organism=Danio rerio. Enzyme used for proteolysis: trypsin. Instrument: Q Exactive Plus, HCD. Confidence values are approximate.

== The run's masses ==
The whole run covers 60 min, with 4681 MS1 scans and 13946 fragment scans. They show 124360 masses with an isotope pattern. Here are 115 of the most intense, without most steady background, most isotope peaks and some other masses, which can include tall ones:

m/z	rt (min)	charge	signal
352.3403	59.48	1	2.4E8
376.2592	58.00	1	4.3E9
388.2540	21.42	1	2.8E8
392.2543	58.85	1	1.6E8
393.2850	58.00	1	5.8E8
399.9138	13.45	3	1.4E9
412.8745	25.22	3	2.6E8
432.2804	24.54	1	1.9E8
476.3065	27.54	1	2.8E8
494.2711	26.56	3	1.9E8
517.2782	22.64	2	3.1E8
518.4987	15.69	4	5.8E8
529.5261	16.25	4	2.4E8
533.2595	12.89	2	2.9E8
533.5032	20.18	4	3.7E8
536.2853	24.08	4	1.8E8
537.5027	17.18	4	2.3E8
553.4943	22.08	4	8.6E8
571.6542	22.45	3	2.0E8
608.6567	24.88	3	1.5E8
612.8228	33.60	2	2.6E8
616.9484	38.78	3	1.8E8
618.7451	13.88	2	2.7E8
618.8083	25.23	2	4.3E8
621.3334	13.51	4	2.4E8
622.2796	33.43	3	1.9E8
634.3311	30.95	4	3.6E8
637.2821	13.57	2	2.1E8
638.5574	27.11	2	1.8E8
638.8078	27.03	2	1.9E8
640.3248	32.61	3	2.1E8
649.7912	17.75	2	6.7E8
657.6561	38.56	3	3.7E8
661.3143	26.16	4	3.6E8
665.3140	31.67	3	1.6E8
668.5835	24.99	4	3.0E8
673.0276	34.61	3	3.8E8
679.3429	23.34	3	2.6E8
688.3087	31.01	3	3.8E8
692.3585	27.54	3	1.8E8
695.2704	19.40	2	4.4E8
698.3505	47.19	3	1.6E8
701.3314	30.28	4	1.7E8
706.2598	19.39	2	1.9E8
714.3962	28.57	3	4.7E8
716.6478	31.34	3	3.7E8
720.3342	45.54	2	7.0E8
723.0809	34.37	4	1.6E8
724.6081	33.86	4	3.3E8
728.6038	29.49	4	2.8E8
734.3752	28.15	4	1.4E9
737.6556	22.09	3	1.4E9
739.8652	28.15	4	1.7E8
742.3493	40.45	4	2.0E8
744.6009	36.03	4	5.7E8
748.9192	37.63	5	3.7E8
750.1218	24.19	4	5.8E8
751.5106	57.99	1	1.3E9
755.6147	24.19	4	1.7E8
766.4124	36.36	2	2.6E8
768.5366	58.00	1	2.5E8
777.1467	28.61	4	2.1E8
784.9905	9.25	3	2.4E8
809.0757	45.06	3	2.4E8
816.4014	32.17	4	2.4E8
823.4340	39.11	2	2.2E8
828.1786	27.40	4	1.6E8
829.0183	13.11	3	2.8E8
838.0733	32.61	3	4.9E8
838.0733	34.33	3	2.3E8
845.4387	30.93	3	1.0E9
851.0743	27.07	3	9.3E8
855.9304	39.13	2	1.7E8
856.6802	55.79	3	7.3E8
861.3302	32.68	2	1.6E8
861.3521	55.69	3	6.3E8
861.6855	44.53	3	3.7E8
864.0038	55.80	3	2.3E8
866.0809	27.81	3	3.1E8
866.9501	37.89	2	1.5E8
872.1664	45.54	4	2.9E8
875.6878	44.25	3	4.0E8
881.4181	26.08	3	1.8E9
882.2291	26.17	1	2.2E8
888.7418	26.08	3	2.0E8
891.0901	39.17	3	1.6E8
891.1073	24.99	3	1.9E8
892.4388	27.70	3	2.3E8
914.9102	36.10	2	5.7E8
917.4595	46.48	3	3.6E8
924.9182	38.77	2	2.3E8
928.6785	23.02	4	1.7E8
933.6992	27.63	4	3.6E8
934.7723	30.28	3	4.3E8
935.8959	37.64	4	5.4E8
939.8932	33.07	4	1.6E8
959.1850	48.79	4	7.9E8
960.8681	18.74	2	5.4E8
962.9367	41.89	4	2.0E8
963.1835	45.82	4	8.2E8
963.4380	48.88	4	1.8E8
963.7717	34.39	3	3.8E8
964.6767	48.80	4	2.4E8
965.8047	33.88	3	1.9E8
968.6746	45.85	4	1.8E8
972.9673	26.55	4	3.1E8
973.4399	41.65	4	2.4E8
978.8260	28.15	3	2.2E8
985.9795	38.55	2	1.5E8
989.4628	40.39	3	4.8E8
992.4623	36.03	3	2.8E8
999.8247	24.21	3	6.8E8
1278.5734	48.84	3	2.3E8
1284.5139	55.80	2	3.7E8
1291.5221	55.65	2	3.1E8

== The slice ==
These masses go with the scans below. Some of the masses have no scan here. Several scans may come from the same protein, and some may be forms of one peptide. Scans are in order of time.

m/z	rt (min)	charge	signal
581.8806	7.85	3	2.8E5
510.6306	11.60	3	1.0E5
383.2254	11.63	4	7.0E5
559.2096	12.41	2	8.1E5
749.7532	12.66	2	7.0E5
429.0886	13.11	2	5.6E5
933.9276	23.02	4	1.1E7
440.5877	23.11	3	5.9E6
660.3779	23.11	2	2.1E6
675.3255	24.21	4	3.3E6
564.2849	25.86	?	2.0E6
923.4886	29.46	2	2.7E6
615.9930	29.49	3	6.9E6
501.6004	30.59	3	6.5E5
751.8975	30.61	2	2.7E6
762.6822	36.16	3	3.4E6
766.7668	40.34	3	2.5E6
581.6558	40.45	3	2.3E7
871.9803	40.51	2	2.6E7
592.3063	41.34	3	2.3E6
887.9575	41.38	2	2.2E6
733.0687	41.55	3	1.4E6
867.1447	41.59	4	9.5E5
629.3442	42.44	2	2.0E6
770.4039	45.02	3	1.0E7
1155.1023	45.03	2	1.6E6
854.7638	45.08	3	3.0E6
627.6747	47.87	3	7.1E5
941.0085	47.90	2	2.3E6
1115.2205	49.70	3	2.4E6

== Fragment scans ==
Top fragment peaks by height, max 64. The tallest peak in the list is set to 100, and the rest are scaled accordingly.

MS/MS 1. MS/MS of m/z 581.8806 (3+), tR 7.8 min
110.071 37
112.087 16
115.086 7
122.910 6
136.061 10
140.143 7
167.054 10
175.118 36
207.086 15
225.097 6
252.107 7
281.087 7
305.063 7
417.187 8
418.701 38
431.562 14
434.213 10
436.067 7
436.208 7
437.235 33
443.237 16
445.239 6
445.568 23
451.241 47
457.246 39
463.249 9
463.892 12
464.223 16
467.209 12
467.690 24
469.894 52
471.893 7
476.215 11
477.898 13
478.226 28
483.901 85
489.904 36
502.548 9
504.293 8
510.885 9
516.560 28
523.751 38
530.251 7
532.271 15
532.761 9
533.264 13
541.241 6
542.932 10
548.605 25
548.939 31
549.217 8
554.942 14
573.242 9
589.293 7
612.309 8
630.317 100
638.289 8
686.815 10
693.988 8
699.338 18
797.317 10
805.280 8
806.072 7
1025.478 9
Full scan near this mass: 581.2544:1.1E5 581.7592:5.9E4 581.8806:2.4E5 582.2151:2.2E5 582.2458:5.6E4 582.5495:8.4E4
Top hit: no confident match

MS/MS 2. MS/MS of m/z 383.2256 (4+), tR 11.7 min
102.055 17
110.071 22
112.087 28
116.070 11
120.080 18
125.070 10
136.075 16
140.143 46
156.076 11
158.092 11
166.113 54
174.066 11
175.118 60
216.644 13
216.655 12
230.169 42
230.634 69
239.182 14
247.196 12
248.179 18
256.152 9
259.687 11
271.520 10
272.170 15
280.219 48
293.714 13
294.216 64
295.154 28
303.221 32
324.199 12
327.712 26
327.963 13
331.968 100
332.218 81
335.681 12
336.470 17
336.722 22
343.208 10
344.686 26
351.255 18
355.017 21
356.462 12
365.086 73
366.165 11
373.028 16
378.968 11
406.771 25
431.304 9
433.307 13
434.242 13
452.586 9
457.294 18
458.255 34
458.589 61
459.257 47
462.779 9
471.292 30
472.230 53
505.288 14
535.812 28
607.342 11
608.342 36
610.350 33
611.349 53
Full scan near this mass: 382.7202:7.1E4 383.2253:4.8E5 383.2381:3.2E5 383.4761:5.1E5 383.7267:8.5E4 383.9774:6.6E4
Top hit: (+229.16)-K(+229.16)PQEEERR (confidence 0.99)
Protein: protein-tyrosine-phosphatase (ptpn3, F1QLN8)
Peaks accounted for:
- 230.634: y3^2
- 294.216: b1^2
- 175.118: y1
- 166.113: y2^2
- 472.230: y7^2
- 230.169: whole tag
- 471.292: b4^2
- 112.087: Imm-R-NH3
- 295.154: y4^2
- 535.812: b5^2
- 406.771: b3^2
- 102.055: Imm-E
- 158.092: y1-NH3
- 378.968: precursor-NH3^4
- 462.779: b4-NH3^2

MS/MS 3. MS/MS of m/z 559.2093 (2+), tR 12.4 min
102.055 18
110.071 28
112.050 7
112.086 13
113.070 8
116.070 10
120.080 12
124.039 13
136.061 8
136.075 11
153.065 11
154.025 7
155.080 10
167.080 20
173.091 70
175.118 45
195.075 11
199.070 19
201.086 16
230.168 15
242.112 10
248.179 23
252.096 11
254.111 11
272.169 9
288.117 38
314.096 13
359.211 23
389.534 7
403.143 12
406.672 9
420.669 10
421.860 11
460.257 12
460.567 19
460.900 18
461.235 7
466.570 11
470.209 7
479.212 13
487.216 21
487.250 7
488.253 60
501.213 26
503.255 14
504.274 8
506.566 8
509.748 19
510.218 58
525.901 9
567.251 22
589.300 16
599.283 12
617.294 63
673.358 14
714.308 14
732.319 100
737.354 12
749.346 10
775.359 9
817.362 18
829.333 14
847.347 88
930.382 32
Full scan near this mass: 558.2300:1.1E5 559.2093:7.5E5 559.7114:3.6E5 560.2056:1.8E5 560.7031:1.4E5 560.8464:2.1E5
Top hit: (+229.16)-EEEDDT(+79.97)A (confidence 0.85)
Protein: DnaJ homolog subfamily C member 17 (dnajc17, Q7ZUU4)
Peaks accounted for:
- 732.319: b4
- 847.347: b5
- 173.091: y2-H3PO4
- 617.294: b3
- 488.253: b2
- 510.218: precursor-H3PO4^2
- 288.117: y3-H3PO4
- 930.382: b6-H3PO4
- 359.211: b1
- 102.055: Imm-E
- 589.300: a3
- 230.168: whole tag
- 714.308: b4-H2O
- 829.333: b5-H2O
- 403.143: y4-H3PO4
- 460.257: a2
- 599.283: b3-H2O

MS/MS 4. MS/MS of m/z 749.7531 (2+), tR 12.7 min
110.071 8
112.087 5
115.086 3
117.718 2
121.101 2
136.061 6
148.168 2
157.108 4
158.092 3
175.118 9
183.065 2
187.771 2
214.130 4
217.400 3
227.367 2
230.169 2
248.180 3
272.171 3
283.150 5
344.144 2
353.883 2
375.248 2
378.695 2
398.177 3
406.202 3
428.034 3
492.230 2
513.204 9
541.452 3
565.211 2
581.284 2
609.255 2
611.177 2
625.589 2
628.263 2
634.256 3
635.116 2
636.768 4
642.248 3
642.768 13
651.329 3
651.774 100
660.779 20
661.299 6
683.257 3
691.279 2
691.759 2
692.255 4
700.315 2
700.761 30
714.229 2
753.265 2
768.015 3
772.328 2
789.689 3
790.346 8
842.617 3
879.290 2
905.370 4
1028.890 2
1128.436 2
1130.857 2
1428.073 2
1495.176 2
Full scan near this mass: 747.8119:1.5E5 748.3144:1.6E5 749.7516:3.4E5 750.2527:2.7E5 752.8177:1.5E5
Top hit: unidentified

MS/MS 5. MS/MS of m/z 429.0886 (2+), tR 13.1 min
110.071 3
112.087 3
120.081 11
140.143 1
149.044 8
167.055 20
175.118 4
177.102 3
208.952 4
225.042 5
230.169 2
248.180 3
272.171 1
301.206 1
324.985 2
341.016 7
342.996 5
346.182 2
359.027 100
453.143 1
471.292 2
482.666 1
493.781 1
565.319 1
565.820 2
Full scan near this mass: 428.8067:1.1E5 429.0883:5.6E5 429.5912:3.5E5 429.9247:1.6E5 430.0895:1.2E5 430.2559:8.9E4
Top hit: unknown

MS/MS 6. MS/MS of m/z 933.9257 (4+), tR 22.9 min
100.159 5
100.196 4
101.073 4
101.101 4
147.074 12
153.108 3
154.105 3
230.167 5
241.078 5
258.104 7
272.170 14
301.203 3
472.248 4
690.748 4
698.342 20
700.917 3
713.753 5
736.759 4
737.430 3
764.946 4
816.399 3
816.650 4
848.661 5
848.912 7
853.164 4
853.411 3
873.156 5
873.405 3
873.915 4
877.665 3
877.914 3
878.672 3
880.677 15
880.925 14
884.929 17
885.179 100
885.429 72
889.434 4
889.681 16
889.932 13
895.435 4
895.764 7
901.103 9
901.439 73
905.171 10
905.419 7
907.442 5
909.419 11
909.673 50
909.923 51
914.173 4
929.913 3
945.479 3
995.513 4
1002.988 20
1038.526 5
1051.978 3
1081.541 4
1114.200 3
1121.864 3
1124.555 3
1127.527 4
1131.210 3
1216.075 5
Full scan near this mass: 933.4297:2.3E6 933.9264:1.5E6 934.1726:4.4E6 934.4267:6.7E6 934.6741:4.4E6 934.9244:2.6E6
Top hit: unknown

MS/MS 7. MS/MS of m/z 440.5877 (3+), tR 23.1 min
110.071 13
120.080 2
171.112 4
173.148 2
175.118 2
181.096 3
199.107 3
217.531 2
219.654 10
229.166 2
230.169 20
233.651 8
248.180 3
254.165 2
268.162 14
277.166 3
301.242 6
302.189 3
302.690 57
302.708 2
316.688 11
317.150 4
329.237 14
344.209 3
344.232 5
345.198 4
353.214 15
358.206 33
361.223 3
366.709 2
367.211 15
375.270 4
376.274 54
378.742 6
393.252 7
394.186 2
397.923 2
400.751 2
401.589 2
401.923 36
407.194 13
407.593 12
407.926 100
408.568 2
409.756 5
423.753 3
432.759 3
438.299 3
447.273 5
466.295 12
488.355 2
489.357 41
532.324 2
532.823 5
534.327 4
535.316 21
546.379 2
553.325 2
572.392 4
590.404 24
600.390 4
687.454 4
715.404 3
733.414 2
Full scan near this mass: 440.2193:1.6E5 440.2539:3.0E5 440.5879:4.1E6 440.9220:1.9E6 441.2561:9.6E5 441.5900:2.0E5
Top hit: (+229.16)-VHS(+79.97)PTLK(+229.16) (confidence 0.99)
Protein: Chromodomain-helicase-DNA-binding protein 9 isoform X1 (chd9, A0A8M2BGA5)
Peaks accounted for:
- 407.926: precursor-H3PO4^3
- 376.274: y1
- 489.357: y2
- 590.404: y3
- 535.316: b3-H3PO4
- 230.169: whole tag
- 367.211: b5-H3PO4^2
- 329.237: b1
- 268.162: b3-H3PO4^2
- 407.194: b5-H2O^2
- 110.071: Imm-H
- 466.295: b2
- 316.688: b4-H3PO4^2
- 233.651: b2^2
- 301.242: a1
- 378.742: y5-H3PO4^2
- 447.273: y6-H3PO4^2
- 344.232: y4^2
- 171.112: internal PT-CO
- 572.392: y3-H2O
- 687.454: y4
- 317.150: b3^2
- 181.096: internal PT-H2O
- 423.753: b6-H3PO4^2
- 438.299: a2
- 199.107: internal PT
- 733.414: b5-H3PO4

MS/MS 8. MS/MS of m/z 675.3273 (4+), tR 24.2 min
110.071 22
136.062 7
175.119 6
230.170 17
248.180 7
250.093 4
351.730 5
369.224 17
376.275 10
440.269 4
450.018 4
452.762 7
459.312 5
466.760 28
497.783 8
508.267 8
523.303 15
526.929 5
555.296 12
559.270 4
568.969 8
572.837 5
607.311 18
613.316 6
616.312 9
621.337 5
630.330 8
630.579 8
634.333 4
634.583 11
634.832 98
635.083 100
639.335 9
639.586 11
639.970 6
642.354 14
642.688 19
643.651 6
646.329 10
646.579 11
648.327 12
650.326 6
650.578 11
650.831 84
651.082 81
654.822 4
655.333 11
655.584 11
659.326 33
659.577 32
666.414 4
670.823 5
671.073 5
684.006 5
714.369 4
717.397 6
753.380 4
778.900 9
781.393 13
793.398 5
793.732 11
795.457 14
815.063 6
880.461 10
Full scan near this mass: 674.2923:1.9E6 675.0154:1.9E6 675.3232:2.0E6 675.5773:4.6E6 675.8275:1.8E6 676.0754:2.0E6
Top hit: (+229.16)-K(+229.16)YEDDGEARIS(+79.97)DEEM(+15.99)K(+229.16) (confidence 0.99)
Protein: Chromodomain-helicase-DNA-binding protein 9 isoform X1 (chd9, A0A8M2BGA5)
Peaks accounted for:
- 650.831: precursor-H3PO4^4
- 651.082: precursor-H3PO4^4 iso1
- 659.326: precursor-CH4SO^4
- 659.577: precursor-CH4SO^4 iso1
- 230.170: whole tag
- 781.393: y4
- 555.296: b5^2
- 648.327: b7^2
- 376.275: y1
- 497.783: b4^2
- 508.267: b9^3
- 717.397: y4-CH4SO
- 639.970: b12^3
- 671.073: precursor-NH3^4
- 670.823: precursor-H2O^4
- 459.312: y2-CH4SO
- 440.269: b3^2
- 753.380: b9-NH3^2

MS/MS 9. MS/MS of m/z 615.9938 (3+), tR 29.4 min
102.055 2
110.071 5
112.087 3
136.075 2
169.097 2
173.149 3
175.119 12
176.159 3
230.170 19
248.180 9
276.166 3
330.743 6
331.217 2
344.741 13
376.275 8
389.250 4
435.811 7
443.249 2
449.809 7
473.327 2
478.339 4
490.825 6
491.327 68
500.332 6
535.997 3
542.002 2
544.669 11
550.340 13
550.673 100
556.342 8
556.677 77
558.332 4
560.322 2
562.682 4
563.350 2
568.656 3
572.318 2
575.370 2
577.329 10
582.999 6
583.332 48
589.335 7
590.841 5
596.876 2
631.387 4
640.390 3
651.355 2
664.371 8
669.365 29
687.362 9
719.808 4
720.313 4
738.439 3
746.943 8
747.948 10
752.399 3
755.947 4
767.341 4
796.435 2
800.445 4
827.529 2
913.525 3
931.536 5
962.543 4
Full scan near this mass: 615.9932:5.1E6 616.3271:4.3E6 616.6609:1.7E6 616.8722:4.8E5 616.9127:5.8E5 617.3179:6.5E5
Top hit: (+229.16)-TK(+229.16)PLT(+79.97)PNS(+79.97)ITR (confidence 0.95)
Protein: Chromodomain-helicase-DNA-binding protein 9 isoform X1 (chd9, A0A8M2BGA5)
Peaks accounted for:
- 491.327: b5-H3PO4^2
- 583.332: precursor-H3PO4^3
- 669.365: y6-H3PO4
- 230.170: whole tag
- 344.741: b2^2
- 175.119: y1
- 449.809: b4^2
- 767.341: y6
- 389.250: y3
- 112.087: Imm-R-NH3
- 276.166: y2
- 331.217: b1
- 572.318: y5-H3PO4
- 596.876: b7-H3PO4^2

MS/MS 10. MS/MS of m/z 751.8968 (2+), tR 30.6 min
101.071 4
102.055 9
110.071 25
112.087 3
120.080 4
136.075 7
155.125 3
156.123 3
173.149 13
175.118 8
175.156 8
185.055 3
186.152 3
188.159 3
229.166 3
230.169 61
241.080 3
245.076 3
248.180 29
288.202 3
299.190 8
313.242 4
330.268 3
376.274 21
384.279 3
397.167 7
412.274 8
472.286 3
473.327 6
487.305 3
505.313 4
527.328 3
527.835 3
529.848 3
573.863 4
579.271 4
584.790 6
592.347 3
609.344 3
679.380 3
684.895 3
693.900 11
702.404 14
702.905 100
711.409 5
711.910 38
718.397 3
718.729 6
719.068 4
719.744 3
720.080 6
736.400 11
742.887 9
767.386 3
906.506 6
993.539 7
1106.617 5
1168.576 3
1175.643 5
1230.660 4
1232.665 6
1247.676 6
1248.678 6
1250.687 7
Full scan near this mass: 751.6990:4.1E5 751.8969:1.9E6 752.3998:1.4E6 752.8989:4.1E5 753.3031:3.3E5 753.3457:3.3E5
Top hit: (+229.16)-S(+79.97)ISGLGSSEK(+229.16) (confidence 0.99)
Protein: Ras GTPase-activating protein nGAP isoform X1 (rasal2, A0A8M2BIR4)
Peaks accounted for:
- 702.905: precursor-H3PO4^2
- 230.169: whole tag
- 376.274: y1
- 736.400: y5
- 102.055: Imm-E
- 742.887: precursor-H2O^2
- 412.274: b2-H3PO4
- 993.539: y8
- 397.167: b1
- 906.506: y7
- 1106.617: y9
- 579.271: b3-H2O
- 505.313: y2
- 592.347: y3
- 487.305: y2-H2O
- 679.380: y4
- 767.386: b5

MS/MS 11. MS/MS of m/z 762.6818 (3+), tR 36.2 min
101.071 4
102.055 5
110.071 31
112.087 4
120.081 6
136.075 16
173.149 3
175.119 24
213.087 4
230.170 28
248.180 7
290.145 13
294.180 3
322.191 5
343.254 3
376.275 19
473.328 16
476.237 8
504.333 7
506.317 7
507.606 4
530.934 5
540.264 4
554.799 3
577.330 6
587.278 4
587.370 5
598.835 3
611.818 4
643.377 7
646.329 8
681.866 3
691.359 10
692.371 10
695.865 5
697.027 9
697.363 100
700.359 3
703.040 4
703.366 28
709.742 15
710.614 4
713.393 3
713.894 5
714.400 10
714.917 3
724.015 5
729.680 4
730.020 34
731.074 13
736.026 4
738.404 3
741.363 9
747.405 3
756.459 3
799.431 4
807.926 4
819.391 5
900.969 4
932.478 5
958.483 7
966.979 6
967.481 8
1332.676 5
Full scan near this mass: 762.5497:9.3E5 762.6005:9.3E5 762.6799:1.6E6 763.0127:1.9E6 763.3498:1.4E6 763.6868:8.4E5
Top hit: (+229.16)-MDSGMK(+229.16)NS(+79.97)VLS(+79.97)VEDR (confidence 0.95)
Protein: Nectin cell adhesion molecule 4b (nectin4b, A0A0R4ICR1)
Peaks accounted for:
- 730.020: precursor-H3PO4^3
- 230.170: whole tag
- 175.119: y1
- 290.145: y2
- 646.329: b8-H3PO4^2
- 476.237: b2
- 695.865: b9-H3PO4^2
- 102.055: Imm-E
- 611.818: b7^2
- 112.087: Imm-R-NH3
- 799.431: y7-H3PO4
- 587.278: y5-H3PO4
- 700.359: y6-H3PO4
- 554.799: b6^2

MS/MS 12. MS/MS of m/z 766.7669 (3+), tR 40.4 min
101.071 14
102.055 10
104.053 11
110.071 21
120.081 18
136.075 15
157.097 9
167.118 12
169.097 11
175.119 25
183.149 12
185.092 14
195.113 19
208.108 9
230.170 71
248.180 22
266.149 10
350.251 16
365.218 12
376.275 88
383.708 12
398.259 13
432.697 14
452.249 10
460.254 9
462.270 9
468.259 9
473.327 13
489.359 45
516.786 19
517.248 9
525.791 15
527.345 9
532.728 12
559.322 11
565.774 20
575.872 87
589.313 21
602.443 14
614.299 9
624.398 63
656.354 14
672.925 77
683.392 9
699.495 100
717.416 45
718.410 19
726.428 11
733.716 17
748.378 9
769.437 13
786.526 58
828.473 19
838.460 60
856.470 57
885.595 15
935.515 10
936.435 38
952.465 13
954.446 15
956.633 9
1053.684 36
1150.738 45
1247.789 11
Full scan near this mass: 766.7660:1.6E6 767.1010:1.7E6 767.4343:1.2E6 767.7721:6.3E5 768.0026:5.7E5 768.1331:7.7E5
Top hit: (+229.16)-LSRPY(+79.97)SVDSVVLSLPK(+229.16) (confidence 0.50); (+229.16)-LSRPYS(+79.97)VDSVVLSLPK(+229.16) (confidence 0.05); (+229.16)-LSRPYSVDS(+79.97)VVLSLPK(+229.16) (confidence 0.05)
Too few site-determining ions to place the modification firmly.
Protein: Glypican-1 (gpc1b, A0A8M1PID2), if the peptide is right
Peaks accounted for (best match):
- 376.275: y1
- 230.170: whole tag
- 786.526: y5
- 1053.684: y8-H2O
- 885.595: y6
- 136.075: Imm-Y
- 473.327: y2
- 614.299: b8^2
- 748.378: b11-NH3^2
- 527.345: y8-H2O^2

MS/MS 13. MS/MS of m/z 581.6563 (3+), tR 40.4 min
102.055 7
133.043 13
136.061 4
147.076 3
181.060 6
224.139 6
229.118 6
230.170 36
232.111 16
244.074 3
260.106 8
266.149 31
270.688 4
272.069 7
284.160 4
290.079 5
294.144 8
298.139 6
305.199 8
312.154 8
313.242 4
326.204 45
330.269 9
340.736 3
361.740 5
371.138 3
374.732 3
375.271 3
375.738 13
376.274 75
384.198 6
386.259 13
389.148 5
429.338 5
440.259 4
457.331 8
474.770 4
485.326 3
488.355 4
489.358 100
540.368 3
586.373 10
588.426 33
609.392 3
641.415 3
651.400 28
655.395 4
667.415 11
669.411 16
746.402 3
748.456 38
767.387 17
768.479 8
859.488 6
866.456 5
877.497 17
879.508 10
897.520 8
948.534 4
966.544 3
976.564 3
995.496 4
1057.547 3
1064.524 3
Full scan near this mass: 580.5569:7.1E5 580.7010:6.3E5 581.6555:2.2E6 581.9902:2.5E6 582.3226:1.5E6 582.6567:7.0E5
Top hit: (+42.01)-SS(+79.97)IK(+229.16)VEC(+57.02)VIK(+229.16) (confidence 0.60); (+42.01)-S(+79.97)SIK(+229.16)VEC(+57.02)VIK(+229.16) (confidence 0.40)
Too few site-determining ions to place the modification firmly.
Protein: Regucalcin (rgn, Q6TLF6)
Peaks accounted for (best match):
- 489.358: y2
- 376.274: y1
- 748.456: y4
- 230.170: whole tag
- 588.426: y3
- 877.497: y5
- 767.387: b4
- 232.111: internal C(+57.02)V-CO
- 669.411: b4-H3PO4
- 133.043: Imm-C(cam)
- 667.415: y7^2
- 586.373: internal K(+229.16)VE
- 768.479: b5-H3PO4
- 312.154: b3-H3PO4
- 897.520: b6-H3PO4
- 260.106: internal C(+57.02)V
- 457.331: internal K(+229.16)V
- 102.055: a1
- 272.069: internal EC(+57.02)-H2O
- 384.198: b4^2
- 229.118: internal VE
- 859.488: y5-H2O
- 429.338: internal K(+229.16)V-CO
- 866.456: b5
- 389.148: internal VEC(+57.02)
- 290.079: internal EC(+57.02)
- 995.496: b6
- 976.564: y6
- 746.402: internal K(+229.16)VEC(+57.02)
- 374.732: y4^2
- 371.138: internal VEC(+57.02)-H2O
- 1057.547: b7-H3PO4

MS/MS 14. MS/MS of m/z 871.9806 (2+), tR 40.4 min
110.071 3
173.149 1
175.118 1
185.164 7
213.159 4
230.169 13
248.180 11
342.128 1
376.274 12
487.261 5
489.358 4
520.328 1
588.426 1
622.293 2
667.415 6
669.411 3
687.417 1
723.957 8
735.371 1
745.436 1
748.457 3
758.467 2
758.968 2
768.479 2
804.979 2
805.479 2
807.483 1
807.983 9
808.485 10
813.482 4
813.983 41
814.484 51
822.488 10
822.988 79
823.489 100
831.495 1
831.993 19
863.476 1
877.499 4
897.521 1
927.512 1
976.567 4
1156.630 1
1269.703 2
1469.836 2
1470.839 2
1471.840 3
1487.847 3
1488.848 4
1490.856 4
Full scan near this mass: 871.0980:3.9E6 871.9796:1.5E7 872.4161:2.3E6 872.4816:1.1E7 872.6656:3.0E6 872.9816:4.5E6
Top hit: (+42.01)-SS(+79.97)IK(+229.16)VEC(+57.02)VIK(+229.16) (confidence 0.85); (+42.01)-S(+79.97)SIK(+229.16)VEC(+57.02)VIK(+229.16) (confidence 0.15)
Too few site-determining ions to place the modification firmly.
Protein: Regucalcin (rgn, Q6TLF6)
Peaks accounted for (best match):
- 823.489: precursor-H3PO4^2 iso1
- 822.988: precursor-H3PO4^2
- 230.169: whole tag
- 376.274: y1
- 723.957: y8^2
- 667.415: y7^2
- 489.358: y2
- 877.499: y5
- 976.567: y6
- 748.457: y4
- 669.411: b4-H3PO4
- 758.968: y9-H3PO4^2 iso1
- 758.467: y9-H3PO4^2
- 1269.703: b9-H3PO4
- 768.479: b5-H3PO4
- 588.426: y3
- 897.521: b6-H3PO4
- 1156.630: b8-H3PO4

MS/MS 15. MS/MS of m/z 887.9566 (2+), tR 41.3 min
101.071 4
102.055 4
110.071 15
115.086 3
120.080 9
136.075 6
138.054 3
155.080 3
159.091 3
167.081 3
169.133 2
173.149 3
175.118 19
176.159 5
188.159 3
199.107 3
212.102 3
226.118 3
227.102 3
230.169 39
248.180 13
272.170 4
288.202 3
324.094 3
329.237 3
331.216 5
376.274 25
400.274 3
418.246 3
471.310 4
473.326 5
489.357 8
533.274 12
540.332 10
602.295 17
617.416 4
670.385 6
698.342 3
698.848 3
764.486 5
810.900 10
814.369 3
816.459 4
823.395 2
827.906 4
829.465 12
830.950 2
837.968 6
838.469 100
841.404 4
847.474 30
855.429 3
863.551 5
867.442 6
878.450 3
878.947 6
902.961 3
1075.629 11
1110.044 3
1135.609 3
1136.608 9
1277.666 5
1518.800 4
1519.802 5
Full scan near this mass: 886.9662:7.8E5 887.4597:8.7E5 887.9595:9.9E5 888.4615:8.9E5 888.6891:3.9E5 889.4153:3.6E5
Top hit: (+229.16)-TSDS(+79.97)PDVFQIK(+229.16) (confidence 0.99)
Protein: Pyrroline-5-carboxylate reductase 3 (pycr3, Q5SPD7)
Peaks accounted for:
- 230.169: whole tag
- 376.274: y1
- 602.295: b4-H3PO4
- 533.274: b3
- 1075.629: y7
- 120.080: Imm-F
- 489.357: y2
- 878.947: precursor-H2O^2
- 863.551: y5
- 764.486: y4
- 331.216: b1
- 617.416: y3
- 101.071: Imm-Q
- 814.369: b6-H3PO4
- 418.246: b2

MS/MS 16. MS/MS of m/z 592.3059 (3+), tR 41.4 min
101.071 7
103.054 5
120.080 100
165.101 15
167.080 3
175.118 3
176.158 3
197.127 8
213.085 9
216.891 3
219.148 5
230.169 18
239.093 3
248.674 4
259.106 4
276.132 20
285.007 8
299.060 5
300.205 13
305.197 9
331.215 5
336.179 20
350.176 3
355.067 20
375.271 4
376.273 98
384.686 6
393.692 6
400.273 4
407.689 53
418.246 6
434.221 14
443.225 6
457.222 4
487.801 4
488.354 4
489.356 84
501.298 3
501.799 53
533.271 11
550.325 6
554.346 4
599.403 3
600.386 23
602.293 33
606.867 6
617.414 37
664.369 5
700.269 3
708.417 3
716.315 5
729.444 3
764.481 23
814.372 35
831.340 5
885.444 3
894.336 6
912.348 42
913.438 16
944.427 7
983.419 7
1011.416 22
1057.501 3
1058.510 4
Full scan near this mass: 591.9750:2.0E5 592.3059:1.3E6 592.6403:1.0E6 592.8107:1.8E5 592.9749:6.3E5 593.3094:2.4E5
Same neutral mass as scan 15, in a different charge state and at about the same time. Shared peaks include scan 15's b1, b2, b3, y1, y2, y3 and y4.
Top hit: (+229.16)-TSDS(+79.97)PDVFQIK(+229.16) (confidence 0.99)
Protein: Pyrroline-5-carboxylate reductase 3 (pycr3, Q5SPD7)
Peaks accounted for:
- 120.080: Imm-F
- 376.273: y1
- 489.356: y2
- 912.348: b6
- 617.414: y3
- 814.372: b6-H3PO4
- 602.293: b4-H3PO4
- 600.386: y3-NH3
- 764.481: y4
- 1011.416: b7
- 276.132: internal FQ
- 230.169: whole tag
- 913.438: b7-H3PO4
- 533.271: b3
- 213.085: internal PD
- 983.419: a7
- 101.071: Imm-Q
- 418.246: b2
- 894.336: b6-H2O
- 331.215: b1
- 700.269: b4
- 599.403: y3-H2O

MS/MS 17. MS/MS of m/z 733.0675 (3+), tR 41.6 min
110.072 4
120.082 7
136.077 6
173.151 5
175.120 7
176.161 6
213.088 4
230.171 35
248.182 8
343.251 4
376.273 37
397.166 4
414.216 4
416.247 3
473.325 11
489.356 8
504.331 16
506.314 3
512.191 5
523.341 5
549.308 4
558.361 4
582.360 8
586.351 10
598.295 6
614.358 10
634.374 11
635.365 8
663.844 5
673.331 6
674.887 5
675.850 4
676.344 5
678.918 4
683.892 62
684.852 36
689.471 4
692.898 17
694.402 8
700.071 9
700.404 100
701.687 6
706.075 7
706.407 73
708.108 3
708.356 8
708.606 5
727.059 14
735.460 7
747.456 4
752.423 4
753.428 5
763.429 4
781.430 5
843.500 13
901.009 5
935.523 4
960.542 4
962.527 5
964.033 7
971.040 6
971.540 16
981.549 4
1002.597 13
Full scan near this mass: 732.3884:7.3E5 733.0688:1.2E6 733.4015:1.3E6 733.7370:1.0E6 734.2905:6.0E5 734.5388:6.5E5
Top hit: (+229.16)-S(+79.97)DSELVVRPSESLLK(+229.16) (confidence 0.99)
Protein: phosphatidate phosphatase (lpin2, A0A8M2BAN1)
Peaks accounted for:
- 700.404: precursor-H3PO4^3
- 376.273: y1
- 727.059: precursor-H2O^3
- 1002.597: y7
- 843.500: y13^2
- 489.356: y2
- 735.460: y11^2
- 598.295: b8^2
- 901.009: y14^2
- 512.191: b2
- 414.216: b2-H3PO4
- 549.308: b8-H3PO4^2
- 689.471: y4
- 397.166: b1
- 678.918: y10^2

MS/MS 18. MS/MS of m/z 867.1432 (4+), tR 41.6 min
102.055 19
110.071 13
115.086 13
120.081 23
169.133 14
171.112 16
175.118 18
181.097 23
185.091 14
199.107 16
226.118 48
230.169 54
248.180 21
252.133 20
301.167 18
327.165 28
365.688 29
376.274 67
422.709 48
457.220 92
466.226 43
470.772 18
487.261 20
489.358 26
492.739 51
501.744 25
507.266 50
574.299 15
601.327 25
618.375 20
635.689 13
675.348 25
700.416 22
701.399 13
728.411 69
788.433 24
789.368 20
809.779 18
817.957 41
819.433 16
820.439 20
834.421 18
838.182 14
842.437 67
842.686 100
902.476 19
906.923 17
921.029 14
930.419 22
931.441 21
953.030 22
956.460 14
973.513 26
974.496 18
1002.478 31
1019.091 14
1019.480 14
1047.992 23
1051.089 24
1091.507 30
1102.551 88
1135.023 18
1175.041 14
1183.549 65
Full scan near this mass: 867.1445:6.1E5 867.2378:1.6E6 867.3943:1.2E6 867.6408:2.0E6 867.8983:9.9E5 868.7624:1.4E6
Top hit: (+229.16)-FSHENSAPSSGGS(+79.97)VEGSYAGERDILDAFNR (confidence 0.80)
Protein: Pyridoxal-dependent decarboxylase domain-containing protein 1 (pdxdc1, Q66HY8), if the peptide is right
Peaks accounted for:
- 457.220: b6-H2O^2
- 1102.551: y9-NH3
- 1183.549: y23-H3PO4^2
- 230.169: whole tag
- 492.739: b7-H2O^2
- 507.266: y4
- 422.709: b5^2
- 466.226: b6^2
- 1002.478: b7
- 1091.507: y21-H3PO4^2
- 365.688: b4^2
- 601.327: b3
- 501.744: b7^2
- 120.081: Imm-F
- 1047.992: y20-H3PO4^2
- 931.441: b6
- 102.055: Imm-E
- 1135.023: y22-H3PO4^2
- 175.118: y1
- 301.167: b3^2
- 906.923: y16^2
- 185.091: internal PS
- 956.460: y17^2
- 1019.480: y19-H3PO4^2
- 110.071: Imm-H

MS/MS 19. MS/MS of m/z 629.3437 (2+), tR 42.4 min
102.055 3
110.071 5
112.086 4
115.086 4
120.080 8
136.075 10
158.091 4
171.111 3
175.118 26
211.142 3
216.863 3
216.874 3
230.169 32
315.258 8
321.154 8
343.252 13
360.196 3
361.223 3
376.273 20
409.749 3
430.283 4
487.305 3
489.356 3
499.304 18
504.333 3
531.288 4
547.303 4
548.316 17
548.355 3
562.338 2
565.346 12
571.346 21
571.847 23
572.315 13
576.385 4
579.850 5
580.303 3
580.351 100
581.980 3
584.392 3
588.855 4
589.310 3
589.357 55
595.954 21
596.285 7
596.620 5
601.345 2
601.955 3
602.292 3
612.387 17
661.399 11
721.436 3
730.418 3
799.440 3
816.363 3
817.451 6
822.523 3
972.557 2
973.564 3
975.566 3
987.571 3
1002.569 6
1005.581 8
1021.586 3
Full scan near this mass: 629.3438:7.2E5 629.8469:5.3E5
Top hit: (+229.16)-LSS(+79.97)IPLYR (confidence 0.95)
Protein: protein-tyrosine-phosphatase (ptpn3, F1QLN8)
Peaks accounted for:
- 580.351: precursor-H3PO4^2
- 230.169: whole tag
- 175.118: y1
- 499.304: b3-H3PO4
- 548.316: y4
- 612.387: b4-H3PO4
- 343.252: b1
- 661.399: y5
- 136.075: Imm-Y
- 315.258: a1
- 321.154: y2-NH3
- 817.451: y7-H3PO4
- 158.091: y1-NH3
- 531.288: y4-NH3
- 430.283: b2
- 112.086: Imm-R-NH3
- 730.418: y6-H3PO4
- 822.523: b6-H3PO4
- 211.142: internal IP

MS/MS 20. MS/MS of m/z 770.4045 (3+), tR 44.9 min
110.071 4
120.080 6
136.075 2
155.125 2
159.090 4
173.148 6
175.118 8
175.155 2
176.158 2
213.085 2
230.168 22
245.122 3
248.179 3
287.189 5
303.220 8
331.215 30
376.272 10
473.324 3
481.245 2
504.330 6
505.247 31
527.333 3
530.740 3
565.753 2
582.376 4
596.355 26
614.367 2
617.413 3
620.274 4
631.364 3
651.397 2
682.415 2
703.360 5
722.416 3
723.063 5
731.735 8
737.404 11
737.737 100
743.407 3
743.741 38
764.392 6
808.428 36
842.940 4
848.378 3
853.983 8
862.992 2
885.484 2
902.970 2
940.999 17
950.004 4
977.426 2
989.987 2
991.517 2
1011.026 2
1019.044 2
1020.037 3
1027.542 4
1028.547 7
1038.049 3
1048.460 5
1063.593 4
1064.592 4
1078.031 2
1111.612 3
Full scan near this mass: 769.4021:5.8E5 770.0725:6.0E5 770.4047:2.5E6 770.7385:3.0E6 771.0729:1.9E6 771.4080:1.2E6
Top hit: (+229.16)-TPVS(+79.97)PLK(+229.16)AEVEDGWSR (confidence 0.99)
Protein: Ribosomal protein S6 kinase (rps6kb1a, A0A8N7UVV0)
Peaks accounted for:
- 737.737: precursor-H3PO4^3
- 808.428: y12^2
- 505.247: y4
- 331.215: b1
- 596.355: b4-H3PO4
- 230.168: whole tag
- 940.999: y15-H3PO4^2
- 303.220: a1
- 175.118: y1
- 853.983: b12-H3PO4^2
- 764.392: precursor-H2O^3
- 1048.460: y9
- 703.360: y10^2
- 582.376: b7-H3PO4^2
- 159.090: Imm-W
- 620.274: y5
- 842.940: y13-H3PO4^2
- 848.378: y7
- 527.333: b3
- 631.364: b7^2
- 245.122: y2-NH3
- 682.415: b9-H3PO4^2
- 977.426: y8
- 989.987: y15^2
- 902.970: b12^2
- 1019.044: b15-H3PO4^2

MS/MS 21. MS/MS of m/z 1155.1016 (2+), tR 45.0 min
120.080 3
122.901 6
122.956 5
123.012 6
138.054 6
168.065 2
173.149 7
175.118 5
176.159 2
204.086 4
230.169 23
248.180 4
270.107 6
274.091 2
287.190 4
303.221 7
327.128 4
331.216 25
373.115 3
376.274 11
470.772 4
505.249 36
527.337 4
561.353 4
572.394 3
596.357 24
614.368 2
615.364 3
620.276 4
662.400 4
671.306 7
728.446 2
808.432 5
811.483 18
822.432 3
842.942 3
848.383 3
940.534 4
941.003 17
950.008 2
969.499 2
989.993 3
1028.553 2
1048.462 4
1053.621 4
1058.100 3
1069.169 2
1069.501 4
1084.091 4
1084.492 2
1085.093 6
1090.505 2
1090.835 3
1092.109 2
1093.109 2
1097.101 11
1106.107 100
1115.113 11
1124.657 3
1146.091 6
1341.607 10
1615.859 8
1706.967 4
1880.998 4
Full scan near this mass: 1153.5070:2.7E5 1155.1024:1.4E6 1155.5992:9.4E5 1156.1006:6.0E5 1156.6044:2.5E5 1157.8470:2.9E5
The same neutral mass as scan 20, in a different charge state and at about the same time. Shared peaks include scan 20's b3, y1, y4, y5, y7, y9, y12^2 and y15^2.
Top hit: (+229.16)-TPVS(+79.97)PLK(+229.16)AEVEDGWSR (confidence 0.99)
Protein: Ribosomal protein S6 kinase (rps6kb1a, A0A8N7UVV0)
Peaks accounted for:
- 1106.107: precursor-H3PO4^2
- 505.249: y4
- 331.216: b1
- 596.357: b4-H3PO4
- 230.169: whole tag
- 941.003: y15-H3PO4^2
- 1615.859: y12
- 303.221: a1
- 1146.091: precursor-H2O^2
- 175.118: y1
- 808.432: y12^2
- 1048.462: y9
- 527.337: b3
- 620.276: y5
- 1706.967: b12-H3PO4
- 1880.998: y15-H3PO4
- 848.383: y7
- 842.942: y13-H3PO4^2
- 989.993: y15^2

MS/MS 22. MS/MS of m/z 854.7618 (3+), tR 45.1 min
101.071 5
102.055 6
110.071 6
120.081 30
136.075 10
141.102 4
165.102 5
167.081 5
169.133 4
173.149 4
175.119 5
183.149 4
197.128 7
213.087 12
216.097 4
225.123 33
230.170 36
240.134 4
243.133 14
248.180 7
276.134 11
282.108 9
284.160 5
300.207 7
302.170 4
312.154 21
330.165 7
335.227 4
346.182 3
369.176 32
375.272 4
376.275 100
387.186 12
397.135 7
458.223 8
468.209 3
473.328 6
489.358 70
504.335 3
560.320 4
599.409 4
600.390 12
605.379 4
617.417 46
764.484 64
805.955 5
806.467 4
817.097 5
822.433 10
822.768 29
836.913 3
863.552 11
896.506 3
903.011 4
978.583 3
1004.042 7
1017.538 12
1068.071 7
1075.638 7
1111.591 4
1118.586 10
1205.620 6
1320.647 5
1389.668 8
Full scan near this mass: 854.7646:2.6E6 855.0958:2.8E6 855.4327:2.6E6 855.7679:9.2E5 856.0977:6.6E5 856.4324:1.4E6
Against scan 15, this peptide measures about 787.36 Da heavier. The peaks in common include scan 15's y1, y2, y3, y4, y5 and y7. Moved by the same mass: that scan's b1 to 1118.586 (b9 here), b2 to 1205.620 (b10 here), b3 to 1320.647 (b11 here).
Top hit: (+42.01)-SLSGASDK(+229.16)TSDS(+79.97)PDVFQIK(+229.16) (confidence 0.98)
Protein: Pyrroline-5-carboxylate reductase 3 (pycr3, Q5SPD7)
Peaks accounted for:
- 376.275: y1
- 489.358: y2
- 764.484: y4
- 617.417: y3
- 230.170: whole tag
- 225.123: b2-H2O
- 369.176: b4-H2O
- 120.081: Imm-F
- 312.154: b3-H2O
- 243.133: b2
- 387.186: b4
- 600.390: y3-NH3
- 213.087: internal PD
- 1017.538: b8
- 276.134: internal FQ
- 863.552: y5
- 1118.586: b9
- 1389.668: b12-H3PO4
- 458.223: b5
- 1004.042: y14-H3PO4^2
- 1068.071: y16-H3PO4^2
- 330.165: b3
- 1075.638: y7
- 1205.620: b10
- 102.055: a1
- 1320.647: b11
- 101.071: Imm-Q
- 903.011: y12-H3PO4^2
- 1111.591: y17-H3PO4^2
- 216.097: internal SGA
- 560.320: internal SDK(+229.16)
- 302.170: a3
- 599.409: y3-H2O
- 978.583: y6

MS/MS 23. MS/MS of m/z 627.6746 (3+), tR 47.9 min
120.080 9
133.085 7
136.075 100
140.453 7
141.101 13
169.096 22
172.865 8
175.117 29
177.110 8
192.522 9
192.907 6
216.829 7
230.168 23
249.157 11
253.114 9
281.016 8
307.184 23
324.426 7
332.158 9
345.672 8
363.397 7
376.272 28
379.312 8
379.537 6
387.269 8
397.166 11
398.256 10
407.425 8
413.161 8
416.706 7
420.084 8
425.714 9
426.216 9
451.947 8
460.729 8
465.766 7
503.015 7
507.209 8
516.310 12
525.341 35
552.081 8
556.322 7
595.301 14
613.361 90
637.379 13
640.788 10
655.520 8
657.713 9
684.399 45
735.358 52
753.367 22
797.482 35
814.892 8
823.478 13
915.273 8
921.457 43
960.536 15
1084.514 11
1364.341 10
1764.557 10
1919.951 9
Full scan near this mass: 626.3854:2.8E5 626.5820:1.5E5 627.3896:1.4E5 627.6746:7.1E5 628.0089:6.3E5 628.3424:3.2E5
Top hit: (+229.16)-S(+79.97)VVGTPAYLAPEVLR (confidence 0.99)
Protein: Serine/threonine-protein kinase (prkd3, E7F9Z2)
Peaks accounted for:
- 136.075: Imm-Y
- 613.361: y5
- 735.358: b5-H2O
- 684.399: y6
- 921.457: b7
- 797.482: y7
- 175.117: y1
- 307.184: y5^2
- 230.168: whole tag
- 169.096: internal PA
- 753.367: b5
- 960.536: y8
- 595.301: b3
- 141.101: internal PA-CO
- 823.478: b7-H3PO4
- 516.310: y4
- 397.166: b1
- 1084.514: b8
- 398.256: b2-H3PO4
- 332.158: internal PAY
- 387.269: y3

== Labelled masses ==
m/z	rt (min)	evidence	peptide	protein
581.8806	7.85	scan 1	no label	-
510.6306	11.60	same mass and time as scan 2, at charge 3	(+229.16)-K(+229.16)PQEEERR	ptpn3
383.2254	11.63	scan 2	(+229.16)-K(+229.16)PQEEERR	ptpn3
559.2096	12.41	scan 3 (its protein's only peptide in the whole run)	(+229.16)-EEEDDT(+79.97)A	dnajc17 (rests on one peptide)
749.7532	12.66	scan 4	no label	-
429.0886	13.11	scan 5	no label	-
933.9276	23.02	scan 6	no label	-
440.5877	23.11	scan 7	(+229.16)-VHS(+79.97)PTLK(+229.16)	chd9
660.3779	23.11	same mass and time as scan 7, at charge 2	(+229.16)-VHS(+79.97)PTLK(+229.16)	chd9
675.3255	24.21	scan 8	(+229.16)-K(+229.16)YEDDGEARIS(+79.97)DEEM(+15.99)K(+229.16)	chd9
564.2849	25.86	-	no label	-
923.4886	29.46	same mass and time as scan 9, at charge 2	(+229.16)-TK(+229.16)PLT(+79.97)PNS(+79.97)ITR	chd9
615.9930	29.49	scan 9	(+229.16)-TK(+229.16)PLT(+79.97)PNS(+79.97)ITR	chd9
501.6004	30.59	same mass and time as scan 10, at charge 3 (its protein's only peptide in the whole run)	(+229.16)-S(+79.97)ISGLGSSEK(+229.16)	rasal2 (rests on one peptide)
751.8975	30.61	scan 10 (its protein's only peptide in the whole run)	(+229.16)-S(+79.97)ISGLGSSEK(+229.16)	rasal2 (rests on one peptide)
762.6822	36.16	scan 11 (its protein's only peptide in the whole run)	(+229.16)-MDSGMK(+229.16)NS(+79.97)VLS(+79.97)VEDR	nectin4b (rests on one peptide)
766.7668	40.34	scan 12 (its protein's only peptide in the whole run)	(+229.16)-LSRPY(+79.97)SVDSVVLSLPK(+229.16) (only a guess)	gpc1b, if the peptide is right (rests on one peptide)
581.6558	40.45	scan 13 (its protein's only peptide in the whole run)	(+42.01)-SS(+79.97)IK(+229.16)VEC(+57.02)VIK(+229.16) (site uncertain)	rgn (rests on one peptide)
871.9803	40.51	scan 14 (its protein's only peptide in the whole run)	(+42.01)-SS(+79.97)IK(+229.16)VEC(+57.02)VIK(+229.16) (site uncertain)	rgn (rests on one peptide)
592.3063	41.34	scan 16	(+229.16)-TSDS(+79.97)PDVFQIK(+229.16)	pycr3
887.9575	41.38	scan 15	(+229.16)-TSDS(+79.97)PDVFQIK(+229.16)	pycr3
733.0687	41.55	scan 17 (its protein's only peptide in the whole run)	(+229.16)-S(+79.97)DSELVVRPSESLLK(+229.16)	lpin2 (rests on one peptide)
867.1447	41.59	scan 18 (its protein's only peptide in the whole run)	(+229.16)-FSHENSAPSSGGS(+79.97)VEGSYAGERDILDAFNR (uncertain)	pdxdc1, if the peptide is right (rests on one peptide)
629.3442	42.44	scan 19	(+229.16)-LSS(+79.97)IPLYR	ptpn3
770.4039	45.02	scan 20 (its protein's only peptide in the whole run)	(+229.16)-TPVS(+79.97)PLK(+229.16)AEVEDGWSR	rps6kb1a (rests on one peptide)
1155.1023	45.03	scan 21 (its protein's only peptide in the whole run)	(+229.16)-TPVS(+79.97)PLK(+229.16)AEVEDGWSR	rps6kb1a (rests on one peptide)
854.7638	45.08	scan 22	(+42.01)-SLSGASDK(+229.16)TSDS(+79.97)PDVFQIK(+229.16)	pycr3
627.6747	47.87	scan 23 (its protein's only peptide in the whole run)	(+229.16)-S(+79.97)VVGTPAYLAPEVLR	prkd3 (rests on one peptide)
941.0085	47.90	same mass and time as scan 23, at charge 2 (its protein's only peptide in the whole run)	(+229.16)-S(+79.97)VVGTPAYLAPEVLR	prkd3 (rests on one peptide)
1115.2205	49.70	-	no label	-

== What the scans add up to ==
- Scans 2 and 19: 2 peptides of protein-tyrosine-phosphatase (ptpn3, F1QLN8). These scans cover residues 320-327 and 402-409 of its 839 residues.
- Scans 7, 8 and 9: 3 peptides of Chromodomain-helicase-DNA-binding protein 9 isoform X1 (chd9, A0A8M2BGA5). These scans cover residues 529-535, 703-718 and 2179-2189 of its 2952 residues.
- Scans 15, 16 and 22: 2 peptides of Pyrroline-5-carboxylate reductase 3 (pycr3, Q5SPD7). These scans cover residues 2-20 of its 288 residues.